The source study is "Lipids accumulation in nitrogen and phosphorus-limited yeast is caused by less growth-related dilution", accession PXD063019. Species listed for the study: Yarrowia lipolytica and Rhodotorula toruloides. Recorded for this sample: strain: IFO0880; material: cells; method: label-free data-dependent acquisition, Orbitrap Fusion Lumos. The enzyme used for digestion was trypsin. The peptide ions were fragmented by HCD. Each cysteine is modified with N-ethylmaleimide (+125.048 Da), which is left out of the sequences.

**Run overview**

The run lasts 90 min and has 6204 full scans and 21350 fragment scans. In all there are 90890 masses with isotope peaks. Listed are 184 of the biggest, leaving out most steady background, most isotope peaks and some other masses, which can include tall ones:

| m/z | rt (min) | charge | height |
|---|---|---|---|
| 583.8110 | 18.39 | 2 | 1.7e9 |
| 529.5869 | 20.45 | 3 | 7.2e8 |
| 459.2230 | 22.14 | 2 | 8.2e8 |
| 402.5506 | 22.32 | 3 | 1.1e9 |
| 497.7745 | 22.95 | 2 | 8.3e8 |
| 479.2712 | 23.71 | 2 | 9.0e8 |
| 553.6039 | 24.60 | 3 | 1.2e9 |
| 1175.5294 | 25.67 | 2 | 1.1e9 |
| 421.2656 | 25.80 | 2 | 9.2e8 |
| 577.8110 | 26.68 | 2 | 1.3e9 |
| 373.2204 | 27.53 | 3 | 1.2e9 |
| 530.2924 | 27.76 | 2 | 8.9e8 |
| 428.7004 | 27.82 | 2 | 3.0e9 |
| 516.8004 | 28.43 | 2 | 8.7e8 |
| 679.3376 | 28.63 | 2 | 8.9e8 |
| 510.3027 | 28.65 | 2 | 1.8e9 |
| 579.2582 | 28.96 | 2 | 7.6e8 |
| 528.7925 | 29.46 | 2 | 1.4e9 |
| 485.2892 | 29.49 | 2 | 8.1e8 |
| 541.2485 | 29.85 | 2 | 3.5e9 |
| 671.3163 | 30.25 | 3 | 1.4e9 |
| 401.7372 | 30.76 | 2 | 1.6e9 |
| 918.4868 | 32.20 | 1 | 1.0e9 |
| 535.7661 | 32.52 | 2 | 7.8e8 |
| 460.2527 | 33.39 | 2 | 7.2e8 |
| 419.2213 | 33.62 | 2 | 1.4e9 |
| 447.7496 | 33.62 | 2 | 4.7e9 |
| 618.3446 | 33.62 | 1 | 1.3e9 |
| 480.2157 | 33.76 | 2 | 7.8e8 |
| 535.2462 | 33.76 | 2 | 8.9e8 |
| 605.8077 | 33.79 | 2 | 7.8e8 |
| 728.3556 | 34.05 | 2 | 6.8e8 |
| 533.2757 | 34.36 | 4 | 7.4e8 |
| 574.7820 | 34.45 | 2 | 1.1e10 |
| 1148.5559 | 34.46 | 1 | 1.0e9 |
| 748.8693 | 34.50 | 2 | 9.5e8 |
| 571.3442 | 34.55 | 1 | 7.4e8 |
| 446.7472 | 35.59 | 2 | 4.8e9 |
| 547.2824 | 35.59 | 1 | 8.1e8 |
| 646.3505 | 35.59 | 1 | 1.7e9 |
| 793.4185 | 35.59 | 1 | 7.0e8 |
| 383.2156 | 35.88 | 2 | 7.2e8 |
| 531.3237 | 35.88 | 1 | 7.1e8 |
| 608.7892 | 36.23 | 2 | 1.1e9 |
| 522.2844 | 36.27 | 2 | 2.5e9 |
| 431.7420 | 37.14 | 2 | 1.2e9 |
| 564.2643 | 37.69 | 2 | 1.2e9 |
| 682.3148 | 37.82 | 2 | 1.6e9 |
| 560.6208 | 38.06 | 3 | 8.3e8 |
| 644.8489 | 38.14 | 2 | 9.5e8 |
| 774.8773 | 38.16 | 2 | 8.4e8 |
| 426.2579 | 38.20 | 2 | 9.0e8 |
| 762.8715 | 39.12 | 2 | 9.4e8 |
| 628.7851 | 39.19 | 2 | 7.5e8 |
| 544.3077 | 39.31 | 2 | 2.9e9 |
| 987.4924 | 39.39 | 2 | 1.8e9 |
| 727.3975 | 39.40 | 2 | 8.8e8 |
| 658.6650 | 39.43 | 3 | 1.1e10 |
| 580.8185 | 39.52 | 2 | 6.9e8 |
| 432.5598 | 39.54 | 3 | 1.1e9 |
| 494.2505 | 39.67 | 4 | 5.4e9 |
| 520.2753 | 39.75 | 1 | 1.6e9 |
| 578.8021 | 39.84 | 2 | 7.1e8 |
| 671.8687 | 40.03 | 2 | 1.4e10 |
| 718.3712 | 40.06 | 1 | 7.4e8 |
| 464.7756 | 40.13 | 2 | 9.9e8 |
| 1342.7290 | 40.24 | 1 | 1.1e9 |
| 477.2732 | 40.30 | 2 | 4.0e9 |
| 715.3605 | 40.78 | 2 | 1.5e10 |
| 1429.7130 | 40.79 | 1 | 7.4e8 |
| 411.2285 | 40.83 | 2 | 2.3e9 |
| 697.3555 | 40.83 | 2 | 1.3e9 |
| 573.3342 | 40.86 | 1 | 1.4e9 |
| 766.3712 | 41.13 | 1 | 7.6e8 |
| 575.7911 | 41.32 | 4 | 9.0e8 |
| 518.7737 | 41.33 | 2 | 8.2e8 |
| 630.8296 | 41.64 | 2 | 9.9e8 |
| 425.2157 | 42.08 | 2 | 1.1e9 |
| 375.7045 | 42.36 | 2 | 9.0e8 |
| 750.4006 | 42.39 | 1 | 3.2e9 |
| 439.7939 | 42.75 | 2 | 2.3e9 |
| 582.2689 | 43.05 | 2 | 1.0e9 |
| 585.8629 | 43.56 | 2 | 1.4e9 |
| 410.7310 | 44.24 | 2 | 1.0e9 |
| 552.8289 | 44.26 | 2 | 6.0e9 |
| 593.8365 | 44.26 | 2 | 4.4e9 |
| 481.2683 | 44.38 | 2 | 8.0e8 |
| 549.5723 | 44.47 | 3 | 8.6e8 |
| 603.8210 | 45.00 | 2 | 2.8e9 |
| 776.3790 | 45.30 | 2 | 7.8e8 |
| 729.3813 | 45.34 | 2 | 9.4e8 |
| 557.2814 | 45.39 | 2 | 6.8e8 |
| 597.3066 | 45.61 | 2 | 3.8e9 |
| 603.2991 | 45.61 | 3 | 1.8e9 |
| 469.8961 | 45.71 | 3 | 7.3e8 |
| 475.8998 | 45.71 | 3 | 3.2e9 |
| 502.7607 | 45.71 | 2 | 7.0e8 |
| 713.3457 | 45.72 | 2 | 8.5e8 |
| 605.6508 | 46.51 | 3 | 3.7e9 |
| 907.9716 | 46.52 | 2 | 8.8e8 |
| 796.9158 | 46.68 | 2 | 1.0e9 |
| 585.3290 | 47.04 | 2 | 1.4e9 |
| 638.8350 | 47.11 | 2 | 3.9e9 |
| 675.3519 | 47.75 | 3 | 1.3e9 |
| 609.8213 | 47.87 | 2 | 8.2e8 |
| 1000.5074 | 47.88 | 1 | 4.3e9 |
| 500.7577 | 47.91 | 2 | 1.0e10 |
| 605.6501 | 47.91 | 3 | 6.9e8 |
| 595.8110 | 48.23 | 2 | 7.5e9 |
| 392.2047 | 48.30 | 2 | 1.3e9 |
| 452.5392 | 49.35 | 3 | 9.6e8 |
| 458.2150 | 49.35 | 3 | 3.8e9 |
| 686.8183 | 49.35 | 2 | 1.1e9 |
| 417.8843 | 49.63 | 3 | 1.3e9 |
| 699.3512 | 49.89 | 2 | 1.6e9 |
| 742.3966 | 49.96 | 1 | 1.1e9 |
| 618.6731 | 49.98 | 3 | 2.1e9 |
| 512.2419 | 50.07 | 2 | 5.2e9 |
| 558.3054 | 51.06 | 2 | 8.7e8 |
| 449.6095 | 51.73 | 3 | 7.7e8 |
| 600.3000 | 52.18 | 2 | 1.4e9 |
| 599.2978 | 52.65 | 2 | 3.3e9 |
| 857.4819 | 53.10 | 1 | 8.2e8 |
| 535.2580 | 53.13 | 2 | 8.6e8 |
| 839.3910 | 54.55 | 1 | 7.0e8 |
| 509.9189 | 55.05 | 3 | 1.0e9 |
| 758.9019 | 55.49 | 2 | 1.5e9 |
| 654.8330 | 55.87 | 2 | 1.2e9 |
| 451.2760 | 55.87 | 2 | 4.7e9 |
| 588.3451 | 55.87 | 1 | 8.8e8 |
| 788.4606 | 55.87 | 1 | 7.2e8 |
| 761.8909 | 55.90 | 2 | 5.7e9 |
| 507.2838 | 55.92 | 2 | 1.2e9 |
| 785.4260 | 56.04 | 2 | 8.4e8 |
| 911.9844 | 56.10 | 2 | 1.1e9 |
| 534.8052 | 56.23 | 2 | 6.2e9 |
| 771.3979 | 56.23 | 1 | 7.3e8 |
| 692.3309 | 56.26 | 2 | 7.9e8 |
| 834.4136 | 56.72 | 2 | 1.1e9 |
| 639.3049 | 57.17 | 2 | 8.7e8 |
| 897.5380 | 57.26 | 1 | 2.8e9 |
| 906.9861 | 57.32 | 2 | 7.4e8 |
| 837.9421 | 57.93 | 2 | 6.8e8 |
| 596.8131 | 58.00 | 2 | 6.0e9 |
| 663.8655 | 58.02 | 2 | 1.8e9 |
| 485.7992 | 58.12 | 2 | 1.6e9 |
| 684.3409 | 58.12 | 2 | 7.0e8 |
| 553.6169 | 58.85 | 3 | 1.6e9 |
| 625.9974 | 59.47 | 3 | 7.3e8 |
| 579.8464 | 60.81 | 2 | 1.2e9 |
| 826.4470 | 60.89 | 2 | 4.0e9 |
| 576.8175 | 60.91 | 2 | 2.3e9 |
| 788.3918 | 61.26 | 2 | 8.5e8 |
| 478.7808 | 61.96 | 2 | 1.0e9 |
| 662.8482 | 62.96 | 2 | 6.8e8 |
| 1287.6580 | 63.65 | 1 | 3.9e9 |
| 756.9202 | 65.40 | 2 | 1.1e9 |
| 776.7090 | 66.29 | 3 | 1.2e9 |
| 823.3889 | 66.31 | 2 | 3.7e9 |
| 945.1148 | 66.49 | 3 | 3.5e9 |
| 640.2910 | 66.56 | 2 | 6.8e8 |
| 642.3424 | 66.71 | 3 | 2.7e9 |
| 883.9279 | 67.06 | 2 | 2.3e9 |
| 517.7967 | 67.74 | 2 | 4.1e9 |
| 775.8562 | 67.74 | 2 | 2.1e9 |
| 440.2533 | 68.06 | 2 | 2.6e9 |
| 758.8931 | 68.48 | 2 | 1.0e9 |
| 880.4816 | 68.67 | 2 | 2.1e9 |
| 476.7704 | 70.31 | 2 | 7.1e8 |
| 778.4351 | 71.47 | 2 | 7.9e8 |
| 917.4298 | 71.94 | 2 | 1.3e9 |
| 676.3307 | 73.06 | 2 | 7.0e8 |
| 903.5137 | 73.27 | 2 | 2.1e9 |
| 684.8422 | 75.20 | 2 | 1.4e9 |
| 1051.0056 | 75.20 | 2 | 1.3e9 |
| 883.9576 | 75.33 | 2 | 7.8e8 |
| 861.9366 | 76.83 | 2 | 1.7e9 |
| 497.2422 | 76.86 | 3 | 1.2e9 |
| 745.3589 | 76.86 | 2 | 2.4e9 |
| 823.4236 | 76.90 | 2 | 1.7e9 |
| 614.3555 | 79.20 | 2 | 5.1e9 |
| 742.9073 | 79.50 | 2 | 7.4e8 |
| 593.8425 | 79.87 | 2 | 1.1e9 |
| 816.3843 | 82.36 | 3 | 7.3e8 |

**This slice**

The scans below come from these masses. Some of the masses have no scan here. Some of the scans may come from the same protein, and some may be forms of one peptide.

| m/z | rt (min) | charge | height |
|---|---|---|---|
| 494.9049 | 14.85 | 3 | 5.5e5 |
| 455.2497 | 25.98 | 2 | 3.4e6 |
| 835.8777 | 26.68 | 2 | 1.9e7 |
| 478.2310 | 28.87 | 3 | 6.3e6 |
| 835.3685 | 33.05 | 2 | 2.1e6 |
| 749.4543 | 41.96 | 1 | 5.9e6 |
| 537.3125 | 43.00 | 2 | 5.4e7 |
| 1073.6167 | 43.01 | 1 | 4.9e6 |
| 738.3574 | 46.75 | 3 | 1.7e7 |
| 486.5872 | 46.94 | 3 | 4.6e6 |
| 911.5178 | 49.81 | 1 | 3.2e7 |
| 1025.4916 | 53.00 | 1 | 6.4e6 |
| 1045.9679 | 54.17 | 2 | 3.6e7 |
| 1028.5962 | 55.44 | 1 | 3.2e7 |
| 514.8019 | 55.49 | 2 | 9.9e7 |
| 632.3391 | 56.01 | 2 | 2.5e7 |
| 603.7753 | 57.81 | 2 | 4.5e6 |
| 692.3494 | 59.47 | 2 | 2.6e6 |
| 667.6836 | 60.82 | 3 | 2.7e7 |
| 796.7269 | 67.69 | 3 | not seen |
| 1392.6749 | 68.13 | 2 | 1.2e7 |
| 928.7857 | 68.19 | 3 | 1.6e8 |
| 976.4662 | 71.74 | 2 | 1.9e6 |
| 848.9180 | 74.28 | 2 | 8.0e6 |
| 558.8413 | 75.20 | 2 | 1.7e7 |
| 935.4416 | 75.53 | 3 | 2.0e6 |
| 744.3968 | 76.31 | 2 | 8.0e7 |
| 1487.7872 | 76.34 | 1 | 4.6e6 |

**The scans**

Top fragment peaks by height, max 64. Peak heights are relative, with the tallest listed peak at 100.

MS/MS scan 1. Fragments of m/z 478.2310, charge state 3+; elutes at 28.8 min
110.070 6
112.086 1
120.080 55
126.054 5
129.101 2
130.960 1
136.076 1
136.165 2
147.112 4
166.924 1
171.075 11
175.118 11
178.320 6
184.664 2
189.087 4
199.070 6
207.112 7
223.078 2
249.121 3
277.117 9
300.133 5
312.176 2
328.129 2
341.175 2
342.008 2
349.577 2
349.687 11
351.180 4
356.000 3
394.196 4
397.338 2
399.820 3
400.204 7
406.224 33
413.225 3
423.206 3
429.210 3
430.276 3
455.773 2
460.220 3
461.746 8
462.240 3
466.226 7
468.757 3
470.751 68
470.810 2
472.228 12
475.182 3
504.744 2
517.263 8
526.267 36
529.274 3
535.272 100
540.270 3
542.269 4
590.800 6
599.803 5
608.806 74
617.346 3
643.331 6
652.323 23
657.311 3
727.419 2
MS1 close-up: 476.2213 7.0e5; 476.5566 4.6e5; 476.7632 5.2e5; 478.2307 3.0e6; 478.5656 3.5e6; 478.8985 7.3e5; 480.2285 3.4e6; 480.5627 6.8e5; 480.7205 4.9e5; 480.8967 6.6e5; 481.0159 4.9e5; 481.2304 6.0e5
Top hit: ESFEELRETHR (99%)
Fragment assignments: 535.272 -> y8^2; 608.806 -> y9^2; 470.751 -> y7^2; 120.080 -> immonium F; 526.267 -> y8-18^2; 652.323 -> y10^2; 472.228 -> parent-18^3; 175.118 -> y1; 349.687 -> y5^2; 277.117 -> internal-FE; 461.746 -> y7-18^2; 199.070 -> b2-18; 110.070 -> immonium H; 599.803 -> y9-18^2; 189.087 -> a2; 542.269 -> y4; 249.121 -> internal-FE-28; 462.240 -> y7-17^2; 413.225 -> y3; 475.182 -> b4-18; 341.175 -> y5-17^2; 312.176 -> y2; 112.086 -> immonium R-17

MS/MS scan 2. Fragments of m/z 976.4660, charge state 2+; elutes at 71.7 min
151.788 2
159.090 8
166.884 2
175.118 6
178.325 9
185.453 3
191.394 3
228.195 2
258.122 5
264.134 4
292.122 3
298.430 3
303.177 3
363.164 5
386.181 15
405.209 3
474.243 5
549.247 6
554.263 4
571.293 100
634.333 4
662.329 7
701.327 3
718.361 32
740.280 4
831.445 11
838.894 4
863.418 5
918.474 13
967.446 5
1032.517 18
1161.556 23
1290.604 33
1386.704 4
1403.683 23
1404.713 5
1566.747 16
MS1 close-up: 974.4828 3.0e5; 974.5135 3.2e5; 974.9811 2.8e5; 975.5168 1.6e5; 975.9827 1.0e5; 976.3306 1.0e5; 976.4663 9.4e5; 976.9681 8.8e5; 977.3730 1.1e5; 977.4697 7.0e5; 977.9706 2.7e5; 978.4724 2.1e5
Top hit: WAQYLEENSLFPGNQR (99%)
Fragment assignments: 571.293 -> y5; 1290.604 -> y11; 718.361 -> y6; 1403.683 -> y12; 1161.556 -> y10; 1032.517 -> y9; 1566.747 -> y13; 386.181 -> b3; 918.474 -> y8; 831.445 -> y7; 159.090 -> immonium W; 662.329 -> b5; 549.247 -> b4; 175.118 -> y1; 474.243 -> y4; 258.122 -> b2; 363.164 -> internal-AQY; 838.894 -> y14-18^2; 634.333 -> a5; 554.263 -> y5-17; 303.177 -> y2; 405.209 -> internal-QYL; 701.327 -> y6-17

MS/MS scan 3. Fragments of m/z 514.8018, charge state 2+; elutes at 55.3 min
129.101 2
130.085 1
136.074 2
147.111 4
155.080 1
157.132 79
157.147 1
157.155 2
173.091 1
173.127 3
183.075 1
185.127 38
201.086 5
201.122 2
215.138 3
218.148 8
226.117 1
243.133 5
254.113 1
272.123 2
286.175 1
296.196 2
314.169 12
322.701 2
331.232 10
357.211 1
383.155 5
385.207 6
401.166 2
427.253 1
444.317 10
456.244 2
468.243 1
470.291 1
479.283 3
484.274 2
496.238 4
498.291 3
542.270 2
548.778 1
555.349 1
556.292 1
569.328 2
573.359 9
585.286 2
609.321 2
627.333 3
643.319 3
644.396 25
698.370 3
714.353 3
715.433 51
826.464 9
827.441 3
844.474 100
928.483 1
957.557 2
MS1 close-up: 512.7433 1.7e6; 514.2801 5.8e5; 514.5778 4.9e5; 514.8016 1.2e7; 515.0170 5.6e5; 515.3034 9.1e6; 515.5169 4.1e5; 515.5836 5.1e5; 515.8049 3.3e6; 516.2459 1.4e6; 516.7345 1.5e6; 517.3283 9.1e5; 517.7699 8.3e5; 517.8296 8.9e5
Top hit: ALEAAEILAK (99%)
Fragment assignments: 844.474 -> y8; 157.132 -> a2; 715.433 -> y7; 185.127 -> b2; 644.396 -> y6; 314.169 -> b3; 331.232 -> y3; 444.317 -> y4; 826.464 -> y8-18; 573.359 -> y5; 218.148 -> y2; 385.207 -> b4; 243.133 -> internal-LE; 201.086 -> internal-EA; 147.111 -> y1; 479.283 -> y9^2; 215.138 -> internal-LE-28; 827.441 -> y8-17; 698.370 -> b7; 585.286 -> b6; 272.123 -> internal-EAA; 322.701 -> y6^2; 201.122 -> y2-17; 401.166 -> internal-EAAE; 456.244 -> b5; 957.557 -> y9; 129.101 -> y1-18; 357.211 -> a4; 254.113 -> internal-EAA-18; 130.085 -> y1-17; 173.091 -> internal-EA-28; 427.253 -> internal-AEIL; 555.349 -> y5-18; 286.175 -> a3; 183.075 -> internal-EA-18

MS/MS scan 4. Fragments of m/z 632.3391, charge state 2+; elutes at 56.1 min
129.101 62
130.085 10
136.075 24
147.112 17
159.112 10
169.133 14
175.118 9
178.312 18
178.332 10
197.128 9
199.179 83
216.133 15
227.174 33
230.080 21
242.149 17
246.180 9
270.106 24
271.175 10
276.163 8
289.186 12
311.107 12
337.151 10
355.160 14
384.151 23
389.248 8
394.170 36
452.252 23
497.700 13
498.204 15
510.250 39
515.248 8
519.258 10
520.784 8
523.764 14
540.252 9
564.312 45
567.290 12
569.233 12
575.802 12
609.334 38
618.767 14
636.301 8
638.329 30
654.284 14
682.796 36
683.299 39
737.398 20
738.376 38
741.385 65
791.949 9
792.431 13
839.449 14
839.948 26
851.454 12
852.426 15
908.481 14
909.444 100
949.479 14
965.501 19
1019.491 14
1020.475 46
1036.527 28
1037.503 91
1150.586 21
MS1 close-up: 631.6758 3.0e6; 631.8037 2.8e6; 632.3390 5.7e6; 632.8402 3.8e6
Top hit: ILQGDVWYAAK (99%)
Fragment assignments: 909.444 -> y8; 1037.503 -> y9; 199.179 -> a2; 129.101 -> y1-18; 1020.475 -> y9-17; 510.250 -> b5-17; 227.174 -> b2; 638.329 -> y5; 136.075 -> immonium Y; 452.252 -> y4; 1150.586 -> y10; 737.398 -> y6; 147.112 -> y1; 242.149 -> internal-LQ; 852.426 -> y7; 1019.491 -> y9-18; 289.186 -> y3; 567.290 -> y10-17^2; 575.802 -> y10^2; 271.175 -> y3-18; 519.258 -> y9^2; 130.085 -> y1-17

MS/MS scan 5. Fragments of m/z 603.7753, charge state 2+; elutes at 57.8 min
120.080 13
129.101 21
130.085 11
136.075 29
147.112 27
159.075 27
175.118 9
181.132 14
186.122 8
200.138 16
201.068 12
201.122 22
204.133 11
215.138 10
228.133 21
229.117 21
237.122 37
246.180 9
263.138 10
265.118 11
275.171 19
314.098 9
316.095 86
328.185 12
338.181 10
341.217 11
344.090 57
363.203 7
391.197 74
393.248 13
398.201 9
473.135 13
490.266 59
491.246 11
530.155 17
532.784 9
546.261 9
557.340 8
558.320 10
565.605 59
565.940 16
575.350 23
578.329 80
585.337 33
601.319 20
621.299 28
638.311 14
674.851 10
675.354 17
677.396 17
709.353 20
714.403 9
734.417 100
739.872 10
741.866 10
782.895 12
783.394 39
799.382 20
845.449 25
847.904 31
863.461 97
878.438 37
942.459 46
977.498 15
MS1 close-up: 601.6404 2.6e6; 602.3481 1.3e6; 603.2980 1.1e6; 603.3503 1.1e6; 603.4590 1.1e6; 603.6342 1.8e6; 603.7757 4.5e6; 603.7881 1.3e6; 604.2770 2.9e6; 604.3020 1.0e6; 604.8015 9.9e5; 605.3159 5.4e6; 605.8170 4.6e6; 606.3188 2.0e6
Top hit: DCEGVGQFVK (99%)
Fragment assignments: 734.417 -> y7; 863.461 -> y8; 316.095 -> a2; 578.329 -> y5; 344.090 -> b2; 147.112 -> y1; 845.449 -> y8-18; 129.101 -> y1-18; 530.155 -> b4; 677.396 -> y6; 120.080 -> immonium F; 473.135 -> b3; 393.248 -> y3; 130.085 -> y1-17; 246.180 -> y2; 546.261 -> y9^2

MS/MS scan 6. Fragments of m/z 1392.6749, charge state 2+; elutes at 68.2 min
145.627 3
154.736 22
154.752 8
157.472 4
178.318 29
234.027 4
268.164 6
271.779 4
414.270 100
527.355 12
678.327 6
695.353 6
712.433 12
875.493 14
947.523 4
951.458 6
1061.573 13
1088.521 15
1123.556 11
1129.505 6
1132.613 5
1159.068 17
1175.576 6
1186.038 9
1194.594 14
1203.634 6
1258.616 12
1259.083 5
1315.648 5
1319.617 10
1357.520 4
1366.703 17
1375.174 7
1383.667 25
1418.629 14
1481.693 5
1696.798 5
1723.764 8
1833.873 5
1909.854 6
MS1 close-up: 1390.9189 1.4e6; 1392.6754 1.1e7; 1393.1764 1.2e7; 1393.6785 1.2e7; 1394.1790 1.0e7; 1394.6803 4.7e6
Top hit: GPNGAAAGVGAQHSQDYAAWYGQIPGLK (99%)
Fragment assignments: 414.270 -> y4; 1383.667 -> parent-18^2; 1159.068 -> y22^2; 1366.703 -> y12; 1088.521 -> b13; 875.493 -> y8; 1418.629 -> b16; 1194.594 -> y23^2; 1061.573 -> y9; 712.433 -> y7; 1258.616 -> y25^2; 527.355 -> y5; 1123.556 -> y21^2; 1319.617 -> b27^2; 1186.038 -> b24^2; 1723.764 -> b19; 695.353 -> b9; 1909.854 -> b20; 951.458 -> b12; 268.164 -> internal-IPG; 678.327 -> b9-17; 1129.505 -> b23^2; 1203.634 -> y11; 1175.576 -> b14; 1833.873 -> y16; 1315.648 -> y26^2; 1132.613 -> y10

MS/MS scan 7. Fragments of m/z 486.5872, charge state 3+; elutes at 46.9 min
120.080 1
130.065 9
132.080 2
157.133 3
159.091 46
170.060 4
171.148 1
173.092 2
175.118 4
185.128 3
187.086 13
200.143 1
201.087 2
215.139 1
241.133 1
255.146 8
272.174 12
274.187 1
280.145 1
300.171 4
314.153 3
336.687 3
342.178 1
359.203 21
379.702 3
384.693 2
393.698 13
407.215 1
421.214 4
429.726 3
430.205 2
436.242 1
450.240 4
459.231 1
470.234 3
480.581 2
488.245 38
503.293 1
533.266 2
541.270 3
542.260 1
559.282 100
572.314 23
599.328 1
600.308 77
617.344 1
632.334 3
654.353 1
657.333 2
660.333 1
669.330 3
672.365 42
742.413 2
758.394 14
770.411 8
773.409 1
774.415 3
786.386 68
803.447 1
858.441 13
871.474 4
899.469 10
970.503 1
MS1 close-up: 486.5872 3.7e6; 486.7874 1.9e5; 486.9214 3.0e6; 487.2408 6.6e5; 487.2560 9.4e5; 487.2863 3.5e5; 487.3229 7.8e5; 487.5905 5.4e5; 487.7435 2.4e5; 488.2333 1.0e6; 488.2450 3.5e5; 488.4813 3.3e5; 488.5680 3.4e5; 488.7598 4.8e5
Top hit: RGSEGIWLAESPR (99%)
Fragment assignments: 559.282 -> y5; 600.308 -> b6; 786.386 -> b7; 159.091 -> immonium W; 672.365 -> y6; 488.245 -> y4; 572.314 -> a6; 359.203 -> y3; 758.394 -> a7; 393.698 -> b7^2; 858.441 -> y7; 272.174 -> y2; 899.469 -> b8; 255.146 -> y2-17; 300.171 -> internal-IW; 871.474 -> a8; 421.214 -> y7-17^2; 175.118 -> y1; 450.240 -> b8^2; 336.687 -> y6^2; 185.128 -> internal-LA; 470.234 -> y4-18; 157.133 -> internal-LA-28; 429.726 -> y7^2; 541.270 -> y5-18; 430.205 -> b4; 201.087 -> internal-AE; 173.092 -> internal-AE-28; 384.693 -> b7-18^2; 480.581 -> parent-18^3; 280.145 -> y5^2; 970.503 -> b9; 342.178 -> y3-17; 654.353 -> y6-18; 542.260 -> y5-17

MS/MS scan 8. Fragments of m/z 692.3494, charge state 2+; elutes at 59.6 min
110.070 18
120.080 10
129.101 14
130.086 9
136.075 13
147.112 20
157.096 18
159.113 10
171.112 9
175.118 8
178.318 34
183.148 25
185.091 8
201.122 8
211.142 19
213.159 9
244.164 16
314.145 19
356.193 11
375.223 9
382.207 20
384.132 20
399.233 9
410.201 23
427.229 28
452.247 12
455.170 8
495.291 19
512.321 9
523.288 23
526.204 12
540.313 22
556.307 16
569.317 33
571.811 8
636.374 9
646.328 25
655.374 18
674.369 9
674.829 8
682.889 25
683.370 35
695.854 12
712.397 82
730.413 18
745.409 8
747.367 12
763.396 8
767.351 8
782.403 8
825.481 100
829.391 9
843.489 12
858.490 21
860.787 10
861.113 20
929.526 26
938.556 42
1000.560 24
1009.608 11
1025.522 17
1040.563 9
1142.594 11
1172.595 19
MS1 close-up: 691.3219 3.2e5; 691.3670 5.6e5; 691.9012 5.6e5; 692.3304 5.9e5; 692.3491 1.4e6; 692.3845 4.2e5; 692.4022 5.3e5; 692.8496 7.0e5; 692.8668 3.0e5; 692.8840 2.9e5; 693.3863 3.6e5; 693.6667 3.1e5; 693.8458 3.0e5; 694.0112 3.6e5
Top hit: DMHAALQLELDK (99%)
Fragment assignments: 569.317 -> y10^2; 929.526 -> y8; 1000.560 -> y9; 858.490 -> y7; 384.132 -> b3; 147.112 -> y1; 110.070 -> immonium H; 129.101 -> y1-18; 526.204 -> b5; 375.223 -> y3; 130.086 -> y1-17; 745.409 -> y6; 767.351 -> b7; 455.170 -> b4

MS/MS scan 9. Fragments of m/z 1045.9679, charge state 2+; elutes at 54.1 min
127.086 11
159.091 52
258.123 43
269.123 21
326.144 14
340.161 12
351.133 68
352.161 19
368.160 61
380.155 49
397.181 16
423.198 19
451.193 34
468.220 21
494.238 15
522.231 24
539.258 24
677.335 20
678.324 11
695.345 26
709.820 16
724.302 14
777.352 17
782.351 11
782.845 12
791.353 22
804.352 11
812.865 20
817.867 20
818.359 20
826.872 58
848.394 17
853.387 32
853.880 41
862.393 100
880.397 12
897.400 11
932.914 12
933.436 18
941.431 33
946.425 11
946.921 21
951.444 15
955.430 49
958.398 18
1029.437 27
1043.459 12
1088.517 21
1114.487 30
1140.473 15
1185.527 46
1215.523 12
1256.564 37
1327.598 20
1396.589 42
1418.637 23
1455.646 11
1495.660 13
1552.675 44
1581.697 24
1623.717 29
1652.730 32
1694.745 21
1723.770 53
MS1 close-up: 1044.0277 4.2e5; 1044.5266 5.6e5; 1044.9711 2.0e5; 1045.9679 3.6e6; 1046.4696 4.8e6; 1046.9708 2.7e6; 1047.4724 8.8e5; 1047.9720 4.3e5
Compared with scan 6, the neutral mass is about 693.41 Da lighter. The peaks in common include that scan's b9, b13, b16 and b19. Moved by the same mass: that scan's y9 to 368.160 (y2 here), y16 to 1140.473 (y9 here).
Top hit: GPNGAAAGVGAQHSQDYAAWY (99%)
Fragment assignments: 862.393 -> b19^2; 368.160 -> y2; 826.872 -> b18^2; 1723.770 -> b19; 159.091 -> immonium W; 955.430 -> b20^2; 380.155 -> b5-17; 1552.675 -> y14; 258.123 -> internal-AW; 1396.589 -> y12; 853.880 -> b19-17^2; 451.193 -> b6-17; 853.387 -> b19-18^2; 1652.730 -> b18; 1623.717 -> y15; 695.345 -> b9; 1581.697 -> b17; 539.258 -> b7; 522.231 -> b7-17; 1418.637 -> b16; 791.353 -> b17^2; 269.123 -> b3; 946.921 -> b20-17^2; 1694.745 -> y16; 468.220 -> b6; 1088.517 -> b13; 677.335 -> b9-18; 818.359 -> b18-17^2; 817.867 -> b18-18^2; 397.181 -> b5; 709.820 -> b16^2; 1140.473 -> y9; 326.144 -> b4; 1495.660 -> y13; 340.161 -> internal-PNGA; 782.845 -> b17-17^2; 946.425 -> b20-18^2; 127.086 -> a2; 782.351 -> b17-18^2; 678.324 -> b9-17

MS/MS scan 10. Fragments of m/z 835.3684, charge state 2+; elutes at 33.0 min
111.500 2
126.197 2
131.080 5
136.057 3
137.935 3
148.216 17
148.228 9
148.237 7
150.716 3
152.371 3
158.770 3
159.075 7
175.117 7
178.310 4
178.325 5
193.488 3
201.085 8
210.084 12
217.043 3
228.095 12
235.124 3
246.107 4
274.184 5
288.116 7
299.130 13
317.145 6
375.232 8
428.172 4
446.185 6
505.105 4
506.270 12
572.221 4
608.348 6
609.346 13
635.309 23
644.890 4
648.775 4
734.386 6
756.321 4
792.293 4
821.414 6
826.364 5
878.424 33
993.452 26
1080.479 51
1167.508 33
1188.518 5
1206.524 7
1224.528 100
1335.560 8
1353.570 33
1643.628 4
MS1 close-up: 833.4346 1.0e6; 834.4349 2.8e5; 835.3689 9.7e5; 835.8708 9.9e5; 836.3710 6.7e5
Top hit: ASSAEGSSDGSVEMTVR (99%)
Fragment assignments: 1224.528 -> y12; 1080.479 -> y10; 1167.508 -> y11; 1353.570 -> y13; 878.424 -> y8; 993.452 -> y9; 635.309 -> y5; 299.130 -> b4-18; 228.095 -> b3-18; 506.270 -> y4; 1335.560 -> y13-18; 201.085 -> internal-AE; 375.232 -> y3; 288.116 -> internal-SAE; 1206.524 -> y12-18; 175.117 -> y1; 159.075 -> b2; 734.386 -> y6; 821.414 -> y7; 317.145 -> b4; 446.185 -> b5; 131.080 -> a2; 826.364 -> parent-18^2; 274.184 -> y2; 792.293 -> b9; 428.172 -> b5-18; 756.321 -> y15^2; 572.221 -> b7-18; 246.107 -> b3

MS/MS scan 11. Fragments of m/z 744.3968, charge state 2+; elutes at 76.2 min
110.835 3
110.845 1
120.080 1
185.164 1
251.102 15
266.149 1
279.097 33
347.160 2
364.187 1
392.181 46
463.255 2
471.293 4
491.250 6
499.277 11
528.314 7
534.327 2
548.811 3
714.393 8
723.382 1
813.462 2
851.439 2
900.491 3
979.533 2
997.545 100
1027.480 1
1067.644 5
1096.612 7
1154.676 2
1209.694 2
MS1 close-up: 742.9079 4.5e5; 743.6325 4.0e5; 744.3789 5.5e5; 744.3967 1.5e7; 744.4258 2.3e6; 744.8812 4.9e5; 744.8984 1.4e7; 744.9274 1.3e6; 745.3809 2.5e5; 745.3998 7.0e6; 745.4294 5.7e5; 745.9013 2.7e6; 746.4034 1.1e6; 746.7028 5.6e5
Top hit: DYLVPSVWGPVQK (99%)
Fragment assignments: 997.545 -> y9; 392.181 -> b3; 279.097 -> b2; 251.102 -> a2; 499.277 -> y9^2; 714.393 -> y6; 528.314 -> y5; 1096.612 -> y10; 491.250 -> b4; 471.293 -> y4; 900.491 -> y8; 548.811 -> y10^2; 813.462 -> y7; 463.255 -> a4; 1209.694 -> y11; 979.533 -> y9-18; 364.187 -> a3

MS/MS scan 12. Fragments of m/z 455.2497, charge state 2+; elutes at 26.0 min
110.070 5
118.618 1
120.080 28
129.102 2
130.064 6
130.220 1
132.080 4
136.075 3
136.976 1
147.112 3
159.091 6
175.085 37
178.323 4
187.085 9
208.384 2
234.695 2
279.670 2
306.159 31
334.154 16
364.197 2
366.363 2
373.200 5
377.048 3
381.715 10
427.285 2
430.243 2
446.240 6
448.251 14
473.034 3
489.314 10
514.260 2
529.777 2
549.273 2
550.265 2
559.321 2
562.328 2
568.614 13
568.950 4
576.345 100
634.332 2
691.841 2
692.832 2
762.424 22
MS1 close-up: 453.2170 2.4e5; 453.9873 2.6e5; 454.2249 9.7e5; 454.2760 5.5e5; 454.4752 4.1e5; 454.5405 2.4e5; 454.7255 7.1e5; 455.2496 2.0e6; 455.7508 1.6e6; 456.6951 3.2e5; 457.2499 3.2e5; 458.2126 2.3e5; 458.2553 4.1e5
Top hit: FWSSVRK (95%)
Fragment assignments: 576.345 -> y5; 306.159 -> a2; 120.080 -> immonium F; 762.424 -> y6; 334.154 -> b2; 489.314 -> y4; 381.715 -> y6^2; 159.091 -> immonium W; 446.240 -> parent-18^2; 147.112 -> y1; 129.102 -> y1-18; 559.321 -> y5-17; 430.243 -> internal-SSVR; 279.670 -> y5-18^2

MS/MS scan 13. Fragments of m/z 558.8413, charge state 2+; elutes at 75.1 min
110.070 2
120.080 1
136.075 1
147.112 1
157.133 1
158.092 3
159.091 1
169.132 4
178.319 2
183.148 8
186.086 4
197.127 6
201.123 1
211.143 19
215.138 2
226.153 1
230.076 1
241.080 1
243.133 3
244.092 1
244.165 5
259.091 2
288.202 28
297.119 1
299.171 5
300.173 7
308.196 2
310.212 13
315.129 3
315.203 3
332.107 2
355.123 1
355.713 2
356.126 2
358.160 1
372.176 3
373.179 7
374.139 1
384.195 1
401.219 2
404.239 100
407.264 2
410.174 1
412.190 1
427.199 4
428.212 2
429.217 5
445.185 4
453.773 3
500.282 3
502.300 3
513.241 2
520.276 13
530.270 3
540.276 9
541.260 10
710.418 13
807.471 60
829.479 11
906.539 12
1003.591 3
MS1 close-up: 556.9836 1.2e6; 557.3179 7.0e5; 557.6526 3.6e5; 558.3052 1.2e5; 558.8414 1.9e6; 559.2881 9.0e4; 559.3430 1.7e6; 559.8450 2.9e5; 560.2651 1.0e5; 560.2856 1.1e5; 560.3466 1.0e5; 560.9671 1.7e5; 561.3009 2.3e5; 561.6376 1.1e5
Top hit: IPVPPIPDLR (99%)
Fragment assignments: 404.239 -> y7^2; 807.471 -> y7; 288.202 -> y2; 211.143 -> b2; 710.418 -> y6; 310.212 -> b3; 520.276 -> internal-PPIPD; 906.539 -> y8; 829.479 -> b8; 183.148 -> a2; 197.127 -> internal-PV; 169.132 -> internal-PV-28; 502.300 -> y9^2; 1003.591 -> y9; 500.282 -> y4; 158.092 -> y1-17; 453.773 -> y8^2; 355.713 -> y6^2; 308.196 -> internal-PPI; 407.264 -> b4

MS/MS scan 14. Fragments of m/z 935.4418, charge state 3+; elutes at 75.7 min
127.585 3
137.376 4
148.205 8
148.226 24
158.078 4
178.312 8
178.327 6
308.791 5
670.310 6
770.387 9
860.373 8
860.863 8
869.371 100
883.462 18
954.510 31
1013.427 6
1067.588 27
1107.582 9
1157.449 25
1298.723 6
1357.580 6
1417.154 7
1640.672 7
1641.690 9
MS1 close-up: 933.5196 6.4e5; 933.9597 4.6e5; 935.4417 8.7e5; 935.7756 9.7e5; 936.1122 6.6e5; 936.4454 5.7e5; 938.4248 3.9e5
Top hit: YVHELGALALPPDASLGSCDASSSYR (90%)
Fragment assignments: 869.371 -> y16^2; 954.510 -> b9; 1067.588 -> b10; 1157.449 -> y10; 883.462 -> b8; 770.387 -> b7; 1641.690 -> y15 13C; 860.863 -> y16-17^2; 860.373 -> y16-18^2; 1640.672 -> y15; 670.310 -> y6; 1357.580 -> y12

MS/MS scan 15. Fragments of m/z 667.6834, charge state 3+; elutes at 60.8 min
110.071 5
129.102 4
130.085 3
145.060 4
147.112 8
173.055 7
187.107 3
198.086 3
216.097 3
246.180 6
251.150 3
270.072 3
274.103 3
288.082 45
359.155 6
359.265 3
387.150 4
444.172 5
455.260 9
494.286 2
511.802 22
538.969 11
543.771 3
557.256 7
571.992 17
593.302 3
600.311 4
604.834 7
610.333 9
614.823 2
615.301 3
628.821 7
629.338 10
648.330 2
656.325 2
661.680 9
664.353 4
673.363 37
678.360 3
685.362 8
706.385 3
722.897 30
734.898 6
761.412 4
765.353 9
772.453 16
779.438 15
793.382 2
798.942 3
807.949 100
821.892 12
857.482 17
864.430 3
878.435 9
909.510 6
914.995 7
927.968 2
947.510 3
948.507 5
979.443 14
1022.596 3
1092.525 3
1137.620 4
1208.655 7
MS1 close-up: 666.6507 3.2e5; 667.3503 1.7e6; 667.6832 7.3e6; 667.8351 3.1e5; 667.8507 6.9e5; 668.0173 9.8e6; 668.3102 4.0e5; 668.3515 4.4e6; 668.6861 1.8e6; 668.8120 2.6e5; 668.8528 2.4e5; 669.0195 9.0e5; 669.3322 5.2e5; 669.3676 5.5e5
Top hit: DGDVGLVHADLHGENILVK (99%)
Fragment assignments: 807.949 -> y15^2; 288.082 -> b3; 673.363 -> y12^2; 722.897 -> y13^2; 511.802 -> y9^2; 571.992 -> y16^3; 857.482 -> y16^2; 772.453 -> y7; 779.438 -> y14^2; 979.443 -> b10; 821.892 -> b16^2; 629.338 -> y18^3; 661.680 -> parent-18^3; 765.353 -> b15^2; 878.435 -> b17^2; 455.260 -> y8^2; 610.333 -> y17^3; 147.112 -> y1; 173.055 -> b2; 604.834 -> y11^2; 1208.655 -> y11; 914.995 -> y17^2; 557.256 -> b6; 359.155 -> a4; 246.180 -> y2; 909.510 -> y8; 444.172 -> b5; 110.071 -> immonium H; 387.150 -> b4; 1137.620 -> y10; 145.060 -> a2; 664.353 -> y12-18^2; 129.102 -> y1-18; 359.265 -> y3; 1092.525 -> b11; 615.301 -> b12^2; 270.072 -> b3-18; 1022.596 -> y9; 130.085 -> y1-17; 251.150 -> internal-LH; 798.942 -> y15-18^2; 656.325 -> b7; 927.968 -> b18^2; 793.382 -> b8

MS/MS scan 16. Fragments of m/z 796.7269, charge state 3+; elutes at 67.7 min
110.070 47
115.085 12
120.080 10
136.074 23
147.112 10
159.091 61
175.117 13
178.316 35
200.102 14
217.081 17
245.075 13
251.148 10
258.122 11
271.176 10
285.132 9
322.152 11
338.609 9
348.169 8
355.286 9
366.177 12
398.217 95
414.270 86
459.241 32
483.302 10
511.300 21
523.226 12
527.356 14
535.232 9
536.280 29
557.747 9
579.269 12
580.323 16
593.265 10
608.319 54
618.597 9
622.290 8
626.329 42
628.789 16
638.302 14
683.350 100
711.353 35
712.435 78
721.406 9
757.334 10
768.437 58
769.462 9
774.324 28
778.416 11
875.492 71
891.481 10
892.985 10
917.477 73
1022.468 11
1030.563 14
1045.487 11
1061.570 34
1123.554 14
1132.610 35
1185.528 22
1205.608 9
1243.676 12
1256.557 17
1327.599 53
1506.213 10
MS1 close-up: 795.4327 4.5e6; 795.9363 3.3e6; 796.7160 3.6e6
Compared with scan 6, the neutral mass is about 396.18 Da lighter. Recurring here: scan 6's y4, y5, y7, y8, y9, y10 and y21^2. Shifted by that mass: that scan's b16 to 1022.468 (b11 here), b19 to 1327.599 (b14 here).
Top hit: AAGVGAQHSQDYAAWYGQIPGLK (99%)
Fragment assignments: 414.270 -> y4; 712.435 -> y7; 875.492 -> y8; 159.091 -> immonium W; 1327.599 -> b14; 110.070 -> immonium H; 1132.610 -> y10; 1061.570 -> y9; 136.074 -> immonium Y; 1185.528 -> b12; 1256.557 -> b13; 628.789 -> b13^2; 200.102 -> b3; 527.356 -> y5; 1123.554 -> y21^2; 115.085 -> a2; 1022.468 -> b11; 258.122 -> internal-AW; 757.334 -> b15^2; 593.265 -> b12^2; 147.112 -> y1

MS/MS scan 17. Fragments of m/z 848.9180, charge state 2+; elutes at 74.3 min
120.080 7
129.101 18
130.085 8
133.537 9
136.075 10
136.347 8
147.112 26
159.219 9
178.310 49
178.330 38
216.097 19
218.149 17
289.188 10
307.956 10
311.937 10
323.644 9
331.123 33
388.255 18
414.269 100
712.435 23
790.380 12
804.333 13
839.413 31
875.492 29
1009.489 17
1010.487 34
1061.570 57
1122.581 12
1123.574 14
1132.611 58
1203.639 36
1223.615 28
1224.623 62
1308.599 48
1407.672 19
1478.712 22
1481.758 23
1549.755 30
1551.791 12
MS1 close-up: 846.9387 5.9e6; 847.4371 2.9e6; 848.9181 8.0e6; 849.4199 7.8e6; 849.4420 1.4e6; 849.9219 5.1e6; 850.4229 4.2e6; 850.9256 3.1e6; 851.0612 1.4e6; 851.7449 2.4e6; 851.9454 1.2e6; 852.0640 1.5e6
Relative to scan 16, the neutral mass is about 691.34 Da lighter. Shared peaks include scan 16's y1, y4, y7, y8, y9 and y10. Shifted by that mass: scan 16's b11 to 331.123 (b3 here).
Top hit: SQDYAAWYGQIPGLK (99%)
Fragment assignments: 414.269 -> y4; 1132.611 -> y10; 1061.570 -> y9; 1203.639 -> y11; 331.123 -> b3; 875.492 -> y8; 147.112 -> y1; 712.435 -> y7; 216.097 -> b2; 129.101 -> y1-18; 804.333 -> b7-18; 136.075 -> immonium Y; 130.085 -> y1-17

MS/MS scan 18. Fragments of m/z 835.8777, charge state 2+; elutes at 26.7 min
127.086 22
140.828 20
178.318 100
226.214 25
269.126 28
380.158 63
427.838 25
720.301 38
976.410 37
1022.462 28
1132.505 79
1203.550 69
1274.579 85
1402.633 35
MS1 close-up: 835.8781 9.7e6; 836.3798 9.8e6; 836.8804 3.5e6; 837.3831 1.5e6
Against scan 9, this peptide measures about 420.18 Da lighter. The peaks in common include scan 9's b3. Shifted by that mass: scan 9's y9 to 720.301 (y6 here), y12 to 976.410 (y9 here), y14 to 1132.505 (y11 here), y15 to 1203.550 (y12 here), y16 to 1274.579 (y13 here).
Top hit: GPNGAAAGVGAQHSQDYA (90%)
Fragment assignments: 1274.579 -> y13; 1132.505 -> y11; 1203.550 -> y12; 380.158 -> b5-17; 720.301 -> y6; 976.410 -> y9; 1402.633 -> y15; 269.126 -> b3; 127.086 -> a2

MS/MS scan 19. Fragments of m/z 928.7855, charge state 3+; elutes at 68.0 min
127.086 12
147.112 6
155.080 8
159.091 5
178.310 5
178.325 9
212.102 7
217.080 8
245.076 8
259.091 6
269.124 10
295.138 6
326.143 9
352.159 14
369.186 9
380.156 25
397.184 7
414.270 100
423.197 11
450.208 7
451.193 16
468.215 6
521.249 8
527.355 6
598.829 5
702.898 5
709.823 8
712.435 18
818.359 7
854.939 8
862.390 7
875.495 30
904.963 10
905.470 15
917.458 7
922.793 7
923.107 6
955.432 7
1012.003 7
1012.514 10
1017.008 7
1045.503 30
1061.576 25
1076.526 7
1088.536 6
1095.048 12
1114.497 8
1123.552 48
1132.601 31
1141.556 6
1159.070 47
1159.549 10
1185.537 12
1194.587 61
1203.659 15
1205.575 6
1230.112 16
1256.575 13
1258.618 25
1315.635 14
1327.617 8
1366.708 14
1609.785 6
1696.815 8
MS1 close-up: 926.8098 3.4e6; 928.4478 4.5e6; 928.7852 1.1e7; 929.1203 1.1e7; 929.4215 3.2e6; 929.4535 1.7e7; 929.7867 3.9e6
Same neutral mass as scan 6, at another charge and at about the same time. The peaks in common include scan 6's y10, y11, y12, y21^2, y22^2, y23^2, y25^2 and y26^2.
Top hit: GPNGAAAGVGAQHSQDYAAWYGQIPGLK (99%)
Fragment assignments: 414.270 -> y4; 1194.587 -> y23^2; 1123.552 -> y21^2; 1159.070 -> y22^2; 1132.601 -> y10; 1045.503 -> y19^2; 875.495 -> y8; 1061.576 -> y9; 380.156 -> b5-17; 1258.618 -> y25^2; 712.435 -> y7; 451.193 -> b6-17; 1230.112 -> y24^2; 1203.659 -> y11; 1366.708 -> y12; 1315.635 -> y26^2; 127.086 -> a2; 1095.048 -> y20^2; 269.124 -> b3; 369.186 -> a5; 326.143 -> b4; 709.823 -> b16^2; 521.249 -> b7-18; 1696.815 -> y15; 155.080 -> b2; 818.359 -> b18-17^2; 1017.008 -> y18^2; 862.390 -> b19^2; 397.184 -> b5; 917.458 -> y16^2; 450.208 -> b6-18; 922.793 -> parent-18^3; 955.432 -> b20^2; 212.102 -> internal-PN; 923.107 -> parent-17^3; 527.355 -> y5; 468.215 -> b6; 1609.785 -> y14; 147.112 -> y1; 1088.536 -> b13; 159.091 -> immonium W

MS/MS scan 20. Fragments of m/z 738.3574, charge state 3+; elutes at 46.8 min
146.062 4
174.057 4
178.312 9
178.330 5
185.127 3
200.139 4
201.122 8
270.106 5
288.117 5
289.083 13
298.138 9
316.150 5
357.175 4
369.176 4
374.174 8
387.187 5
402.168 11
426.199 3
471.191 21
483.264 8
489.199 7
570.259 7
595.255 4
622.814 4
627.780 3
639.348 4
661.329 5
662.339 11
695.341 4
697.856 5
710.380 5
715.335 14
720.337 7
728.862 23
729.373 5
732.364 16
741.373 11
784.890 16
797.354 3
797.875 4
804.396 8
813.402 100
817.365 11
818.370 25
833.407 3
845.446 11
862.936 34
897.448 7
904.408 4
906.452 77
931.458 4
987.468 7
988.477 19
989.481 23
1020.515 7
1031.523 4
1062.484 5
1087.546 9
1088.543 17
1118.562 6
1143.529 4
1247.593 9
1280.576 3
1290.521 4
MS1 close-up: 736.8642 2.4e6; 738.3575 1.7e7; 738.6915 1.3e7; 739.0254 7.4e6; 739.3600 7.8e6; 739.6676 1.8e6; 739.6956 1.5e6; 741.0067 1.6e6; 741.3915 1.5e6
Top hit: (ac)-MDISVGSSAGGTSVARPDHQAK (99%)
Fragment assignments: 813.402 -> y17^2; 906.452 -> y19^2; 862.936 -> y18^2; 471.191 -> b4-18; 784.890 -> y16^2; 289.083 -> b2; 741.373 -> y15^2; 402.168 -> b3; 662.339 -> y13^2; 298.138 -> internal-DIS-18; 804.396 -> y17-18^2; 374.174 -> a3; 201.122 -> y2-17; 483.264 -> y4; 570.259 -> b5-18; 489.199 -> b4; 1020.515 -> y21^2; 897.448 -> y19-18^2; 316.150 -> internal-DIS; 697.856 -> y14^2; 695.341 -> y6; 146.062 -> a1; 200.139 -> y2-18; 174.057 -> b1

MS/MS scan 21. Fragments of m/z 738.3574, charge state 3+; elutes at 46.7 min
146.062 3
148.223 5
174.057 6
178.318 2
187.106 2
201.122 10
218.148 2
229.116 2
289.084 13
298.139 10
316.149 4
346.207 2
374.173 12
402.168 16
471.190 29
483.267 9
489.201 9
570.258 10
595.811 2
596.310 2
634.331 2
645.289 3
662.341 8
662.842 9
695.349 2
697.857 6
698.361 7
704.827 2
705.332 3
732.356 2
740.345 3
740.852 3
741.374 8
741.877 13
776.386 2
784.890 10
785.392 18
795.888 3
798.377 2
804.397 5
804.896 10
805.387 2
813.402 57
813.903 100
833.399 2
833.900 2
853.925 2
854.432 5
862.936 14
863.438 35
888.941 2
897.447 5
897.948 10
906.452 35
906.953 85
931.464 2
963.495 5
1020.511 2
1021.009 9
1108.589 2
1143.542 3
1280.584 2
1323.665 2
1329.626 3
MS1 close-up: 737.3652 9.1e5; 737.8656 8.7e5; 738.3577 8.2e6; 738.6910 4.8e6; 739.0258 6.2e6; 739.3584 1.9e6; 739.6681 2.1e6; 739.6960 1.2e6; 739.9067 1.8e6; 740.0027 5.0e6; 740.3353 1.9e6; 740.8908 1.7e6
Same precursor as scan 20 and at about the same time. The peaks in common include scan 20's y13^2, y14^2, y15^2, y16^2, y17^2, y18^2, y19^2 and y21^2.
Top hit: (ac)-MDISVGSSAGGTSVARPDHQAK (99%)
Fragment assignments: 813.903 -> y17^2 13C; 813.402 -> y17^2; 906.452 -> y19^2; 471.190 -> b4-18; 785.392 -> y16^2 13C; 402.168 -> b3; 862.936 -> y18^2; 741.877 -> y15^2 13C; 289.084 -> b2; 374.173 -> a3; 570.258 -> b5-18; 201.122 -> y2-17; 804.896 -> y17-18^2 13C; 784.890 -> y16^2; 298.139 -> internal-DIS-18; 897.948 -> y19-18^2 13C; 662.842 -> y13^2 13C; 489.201 -> b4; 483.267 -> y4; 741.374 -> y15^2; 662.341 -> y13^2; 698.361 -> y14^2 13C; 174.057 -> b1; 697.857 -> y14^2; 804.397 -> y17-18^2; 897.447 -> y19-18^2; 316.149 -> internal-DIS; 645.289 -> b6; 146.062 -> a1; 1020.511 -> y21^2; 1323.665 -> y13; 732.356 -> parent-18^3; 596.310 -> y11-18^2; 229.116 -> internal-DI; 853.925 -> y18-18^2; 187.106 -> internal-SV; 695.349 -> y6; 1108.589 -> y10; 218.148 -> y2; 346.207 -> y3

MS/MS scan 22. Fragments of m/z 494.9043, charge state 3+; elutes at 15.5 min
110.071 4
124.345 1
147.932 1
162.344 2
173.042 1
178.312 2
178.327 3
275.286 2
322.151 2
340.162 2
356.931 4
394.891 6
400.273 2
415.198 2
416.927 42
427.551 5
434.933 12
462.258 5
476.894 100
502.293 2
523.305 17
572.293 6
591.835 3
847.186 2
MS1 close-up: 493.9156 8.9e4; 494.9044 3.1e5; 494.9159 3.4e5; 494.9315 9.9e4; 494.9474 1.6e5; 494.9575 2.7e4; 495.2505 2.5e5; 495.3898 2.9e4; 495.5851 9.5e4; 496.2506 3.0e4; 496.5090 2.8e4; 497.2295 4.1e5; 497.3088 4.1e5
Top hit: unidentified

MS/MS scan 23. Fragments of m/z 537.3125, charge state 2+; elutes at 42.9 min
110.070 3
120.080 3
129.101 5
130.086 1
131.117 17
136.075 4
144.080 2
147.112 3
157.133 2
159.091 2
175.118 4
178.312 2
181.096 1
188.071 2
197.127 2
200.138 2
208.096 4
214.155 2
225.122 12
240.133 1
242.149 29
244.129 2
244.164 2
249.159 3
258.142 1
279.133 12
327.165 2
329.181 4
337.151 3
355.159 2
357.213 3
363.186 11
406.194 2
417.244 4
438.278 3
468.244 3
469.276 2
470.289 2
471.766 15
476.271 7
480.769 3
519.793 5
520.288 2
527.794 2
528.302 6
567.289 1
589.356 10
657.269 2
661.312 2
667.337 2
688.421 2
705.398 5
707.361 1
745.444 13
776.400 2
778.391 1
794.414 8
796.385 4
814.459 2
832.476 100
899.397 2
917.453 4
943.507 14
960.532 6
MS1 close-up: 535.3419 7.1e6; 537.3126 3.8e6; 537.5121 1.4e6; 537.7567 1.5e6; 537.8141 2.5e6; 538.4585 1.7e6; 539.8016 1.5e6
Top hit: LQSGVLLSEK (99%)
Fragment assignments: 832.476 -> y8; 242.149 -> b2; 471.766 -> y9-18^2; 943.507 -> y9-17; 745.444 -> y7; 225.122 -> b2-17; 363.186 -> y3; 589.356 -> y5; 476.271 -> y4; 528.302 -> parent-18^2; 960.532 -> y9; 129.101 -> y1-18; 329.181 -> b3; 357.213 -> internal-SGVL; 147.112 -> y1; 468.244 -> b5-17; 480.769 -> y9^2; 814.459 -> y8-18; 688.421 -> y6; 214.155 -> a2; 244.129 -> internal-SGV; 130.086 -> y1-17; 258.142 -> y2-18

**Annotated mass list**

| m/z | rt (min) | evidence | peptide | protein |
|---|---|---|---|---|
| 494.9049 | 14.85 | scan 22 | unknown | - |
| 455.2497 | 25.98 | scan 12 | FWSSVRK | Proteophosphoglycan ppg4 (A0A2T0AFB4) |
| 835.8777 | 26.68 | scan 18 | GPNGAAAGVGAQHSQDYA | Pyruvate dehydrogenase E1 component subunit beta (A0A061AJ92) |
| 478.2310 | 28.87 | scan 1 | ESFEELRETHR | RHTO0S07e03004g1_1 (A0A061B4V0) |
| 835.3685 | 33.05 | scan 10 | ASSAEGSSDGSVEMTVR | Pyruvate dehydrogenase E1 component subunit beta (A0A061AJ92) |
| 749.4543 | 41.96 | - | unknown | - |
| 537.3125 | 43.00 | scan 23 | LQSGVLLSEK | RHTO0S07e03004g1_1 (A0A061B4V0) |
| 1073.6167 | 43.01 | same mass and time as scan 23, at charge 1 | LQSGVLLSEK | RHTO0S07e03004g1_1 (A0A061B4V0) |
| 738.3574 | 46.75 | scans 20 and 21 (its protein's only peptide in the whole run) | (ac)-MDISVGSSAGGTSVARPDHQAK | a variant or close relative of FGENESH: predicted gene_16.17 protein (A0A0K3CRK1) (rests on one peptide) |
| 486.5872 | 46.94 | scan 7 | RGSEGIWLAESPR | Glutaminase GtaA (A0A2T0A0M7) |
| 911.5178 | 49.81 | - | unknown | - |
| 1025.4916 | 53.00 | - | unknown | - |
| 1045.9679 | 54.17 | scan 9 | GPNGAAAGVGAQHSQDYAAWY | Pyruvate dehydrogenase E1 component subunit beta (A0A061AJ92) |
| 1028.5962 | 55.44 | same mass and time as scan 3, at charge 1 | ALEAAEILAK | Pyruvate dehydrogenase E1 component subunit beta (A0A061AJ92) |
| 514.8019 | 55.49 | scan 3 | ALEAAEILAK | Pyruvate dehydrogenase E1 component subunit beta (A0A061AJ92) |
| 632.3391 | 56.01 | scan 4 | ILQGDVWYAAK | Glutaminase GtaA (A0A2T0A0M7) |
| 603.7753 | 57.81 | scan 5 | DCEGVGQFVK | Protein kinase-like domain-containing protein (A0A0K3CPN3) |
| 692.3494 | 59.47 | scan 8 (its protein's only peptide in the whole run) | DMHAALQLELDK | RHTO0S03e03180g1_1 (A0A061ALR3) (rests on one peptide) |
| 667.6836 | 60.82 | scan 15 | DGDVGLVHADLHGENILVK | Protein kinase-like domain-containing protein (A0A0K3CPN3) |
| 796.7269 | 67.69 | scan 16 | AAGVGAQHSQDYAAWYGQIPGLK | Pyruvate dehydrogenase E1 component subunit beta (A0A061AJ92) |
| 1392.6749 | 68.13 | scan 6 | GPNGAAAGVGAQHSQDYAAWYGQIPGLK | Pyruvate dehydrogenase E1 component subunit beta (A0A061AJ92) |
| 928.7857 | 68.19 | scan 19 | GPNGAAAGVGAQHSQDYAAWYGQIPGLK | Pyruvate dehydrogenase E1 component subunit beta (A0A061AJ92) |
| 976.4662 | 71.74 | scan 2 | WAQYLEENSLFPGNQR | Glutaminase GtaA (A0A2T0A0M7) |
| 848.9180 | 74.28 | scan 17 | SQDYAAWYGQIPGLK | Pyruvate dehydrogenase E1 component subunit beta (A0A061AJ92) |
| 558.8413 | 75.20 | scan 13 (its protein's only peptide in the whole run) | IPVPPIPDLR | RHTO0S04e01552g1_1 (A0A061AUR9) (rests on one peptide) |
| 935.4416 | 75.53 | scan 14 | YVHELGALALPPDASLGSCDASSSYR | Protein kinase-like domain-containing protein (A0A0K3CPN3) |
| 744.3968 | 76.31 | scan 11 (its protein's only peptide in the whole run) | DYLVPSVWGPVQK | Guanine nucleotide-binding protein subunit gamma (A0A061BHN4) (rests on one peptide) |
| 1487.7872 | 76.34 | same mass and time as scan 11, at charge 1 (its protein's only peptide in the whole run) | DYLVPSVWGPVQK | Guanine nucleotide-binding protein subunit gamma (A0A061BHN4) (rests on one peptide) |

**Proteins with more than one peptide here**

- Scans 1 and 23: 2 peptides of RHTO0S07e03004g1_1 (RHTO0S_07e03004g, A0A061B4V0). These scans cover residues 681-691 and 1100-1109 of its 1227 residues.
- Scans 2, 4 and 7: 3 peptides of Glutaminase GtaA (AAT19DRAFT_10412, A0A2T0A0M7). These scans cover residues 214-224, 578-593 and 850-862 of its 901 residues.
- Scans 3, 6, 9, 10, 16, 17, 18 and 19: 7 peptides of Pyruvate dehydrogenase E1 component subunit beta (RHTO0S_02e11936g, A0A061AJ92). These scans cover residues 63-79, 189-216 and 292-301 of its 404 residues.
- Scans 5, 14 and 15: 3 peptides of Protein kinase-like domain-containing protein (FGENESH: predicted gene_13.101, A0A0K3CPN3). These scans cover residues 157-166, 251-276 and 329-347 of its 423 residues.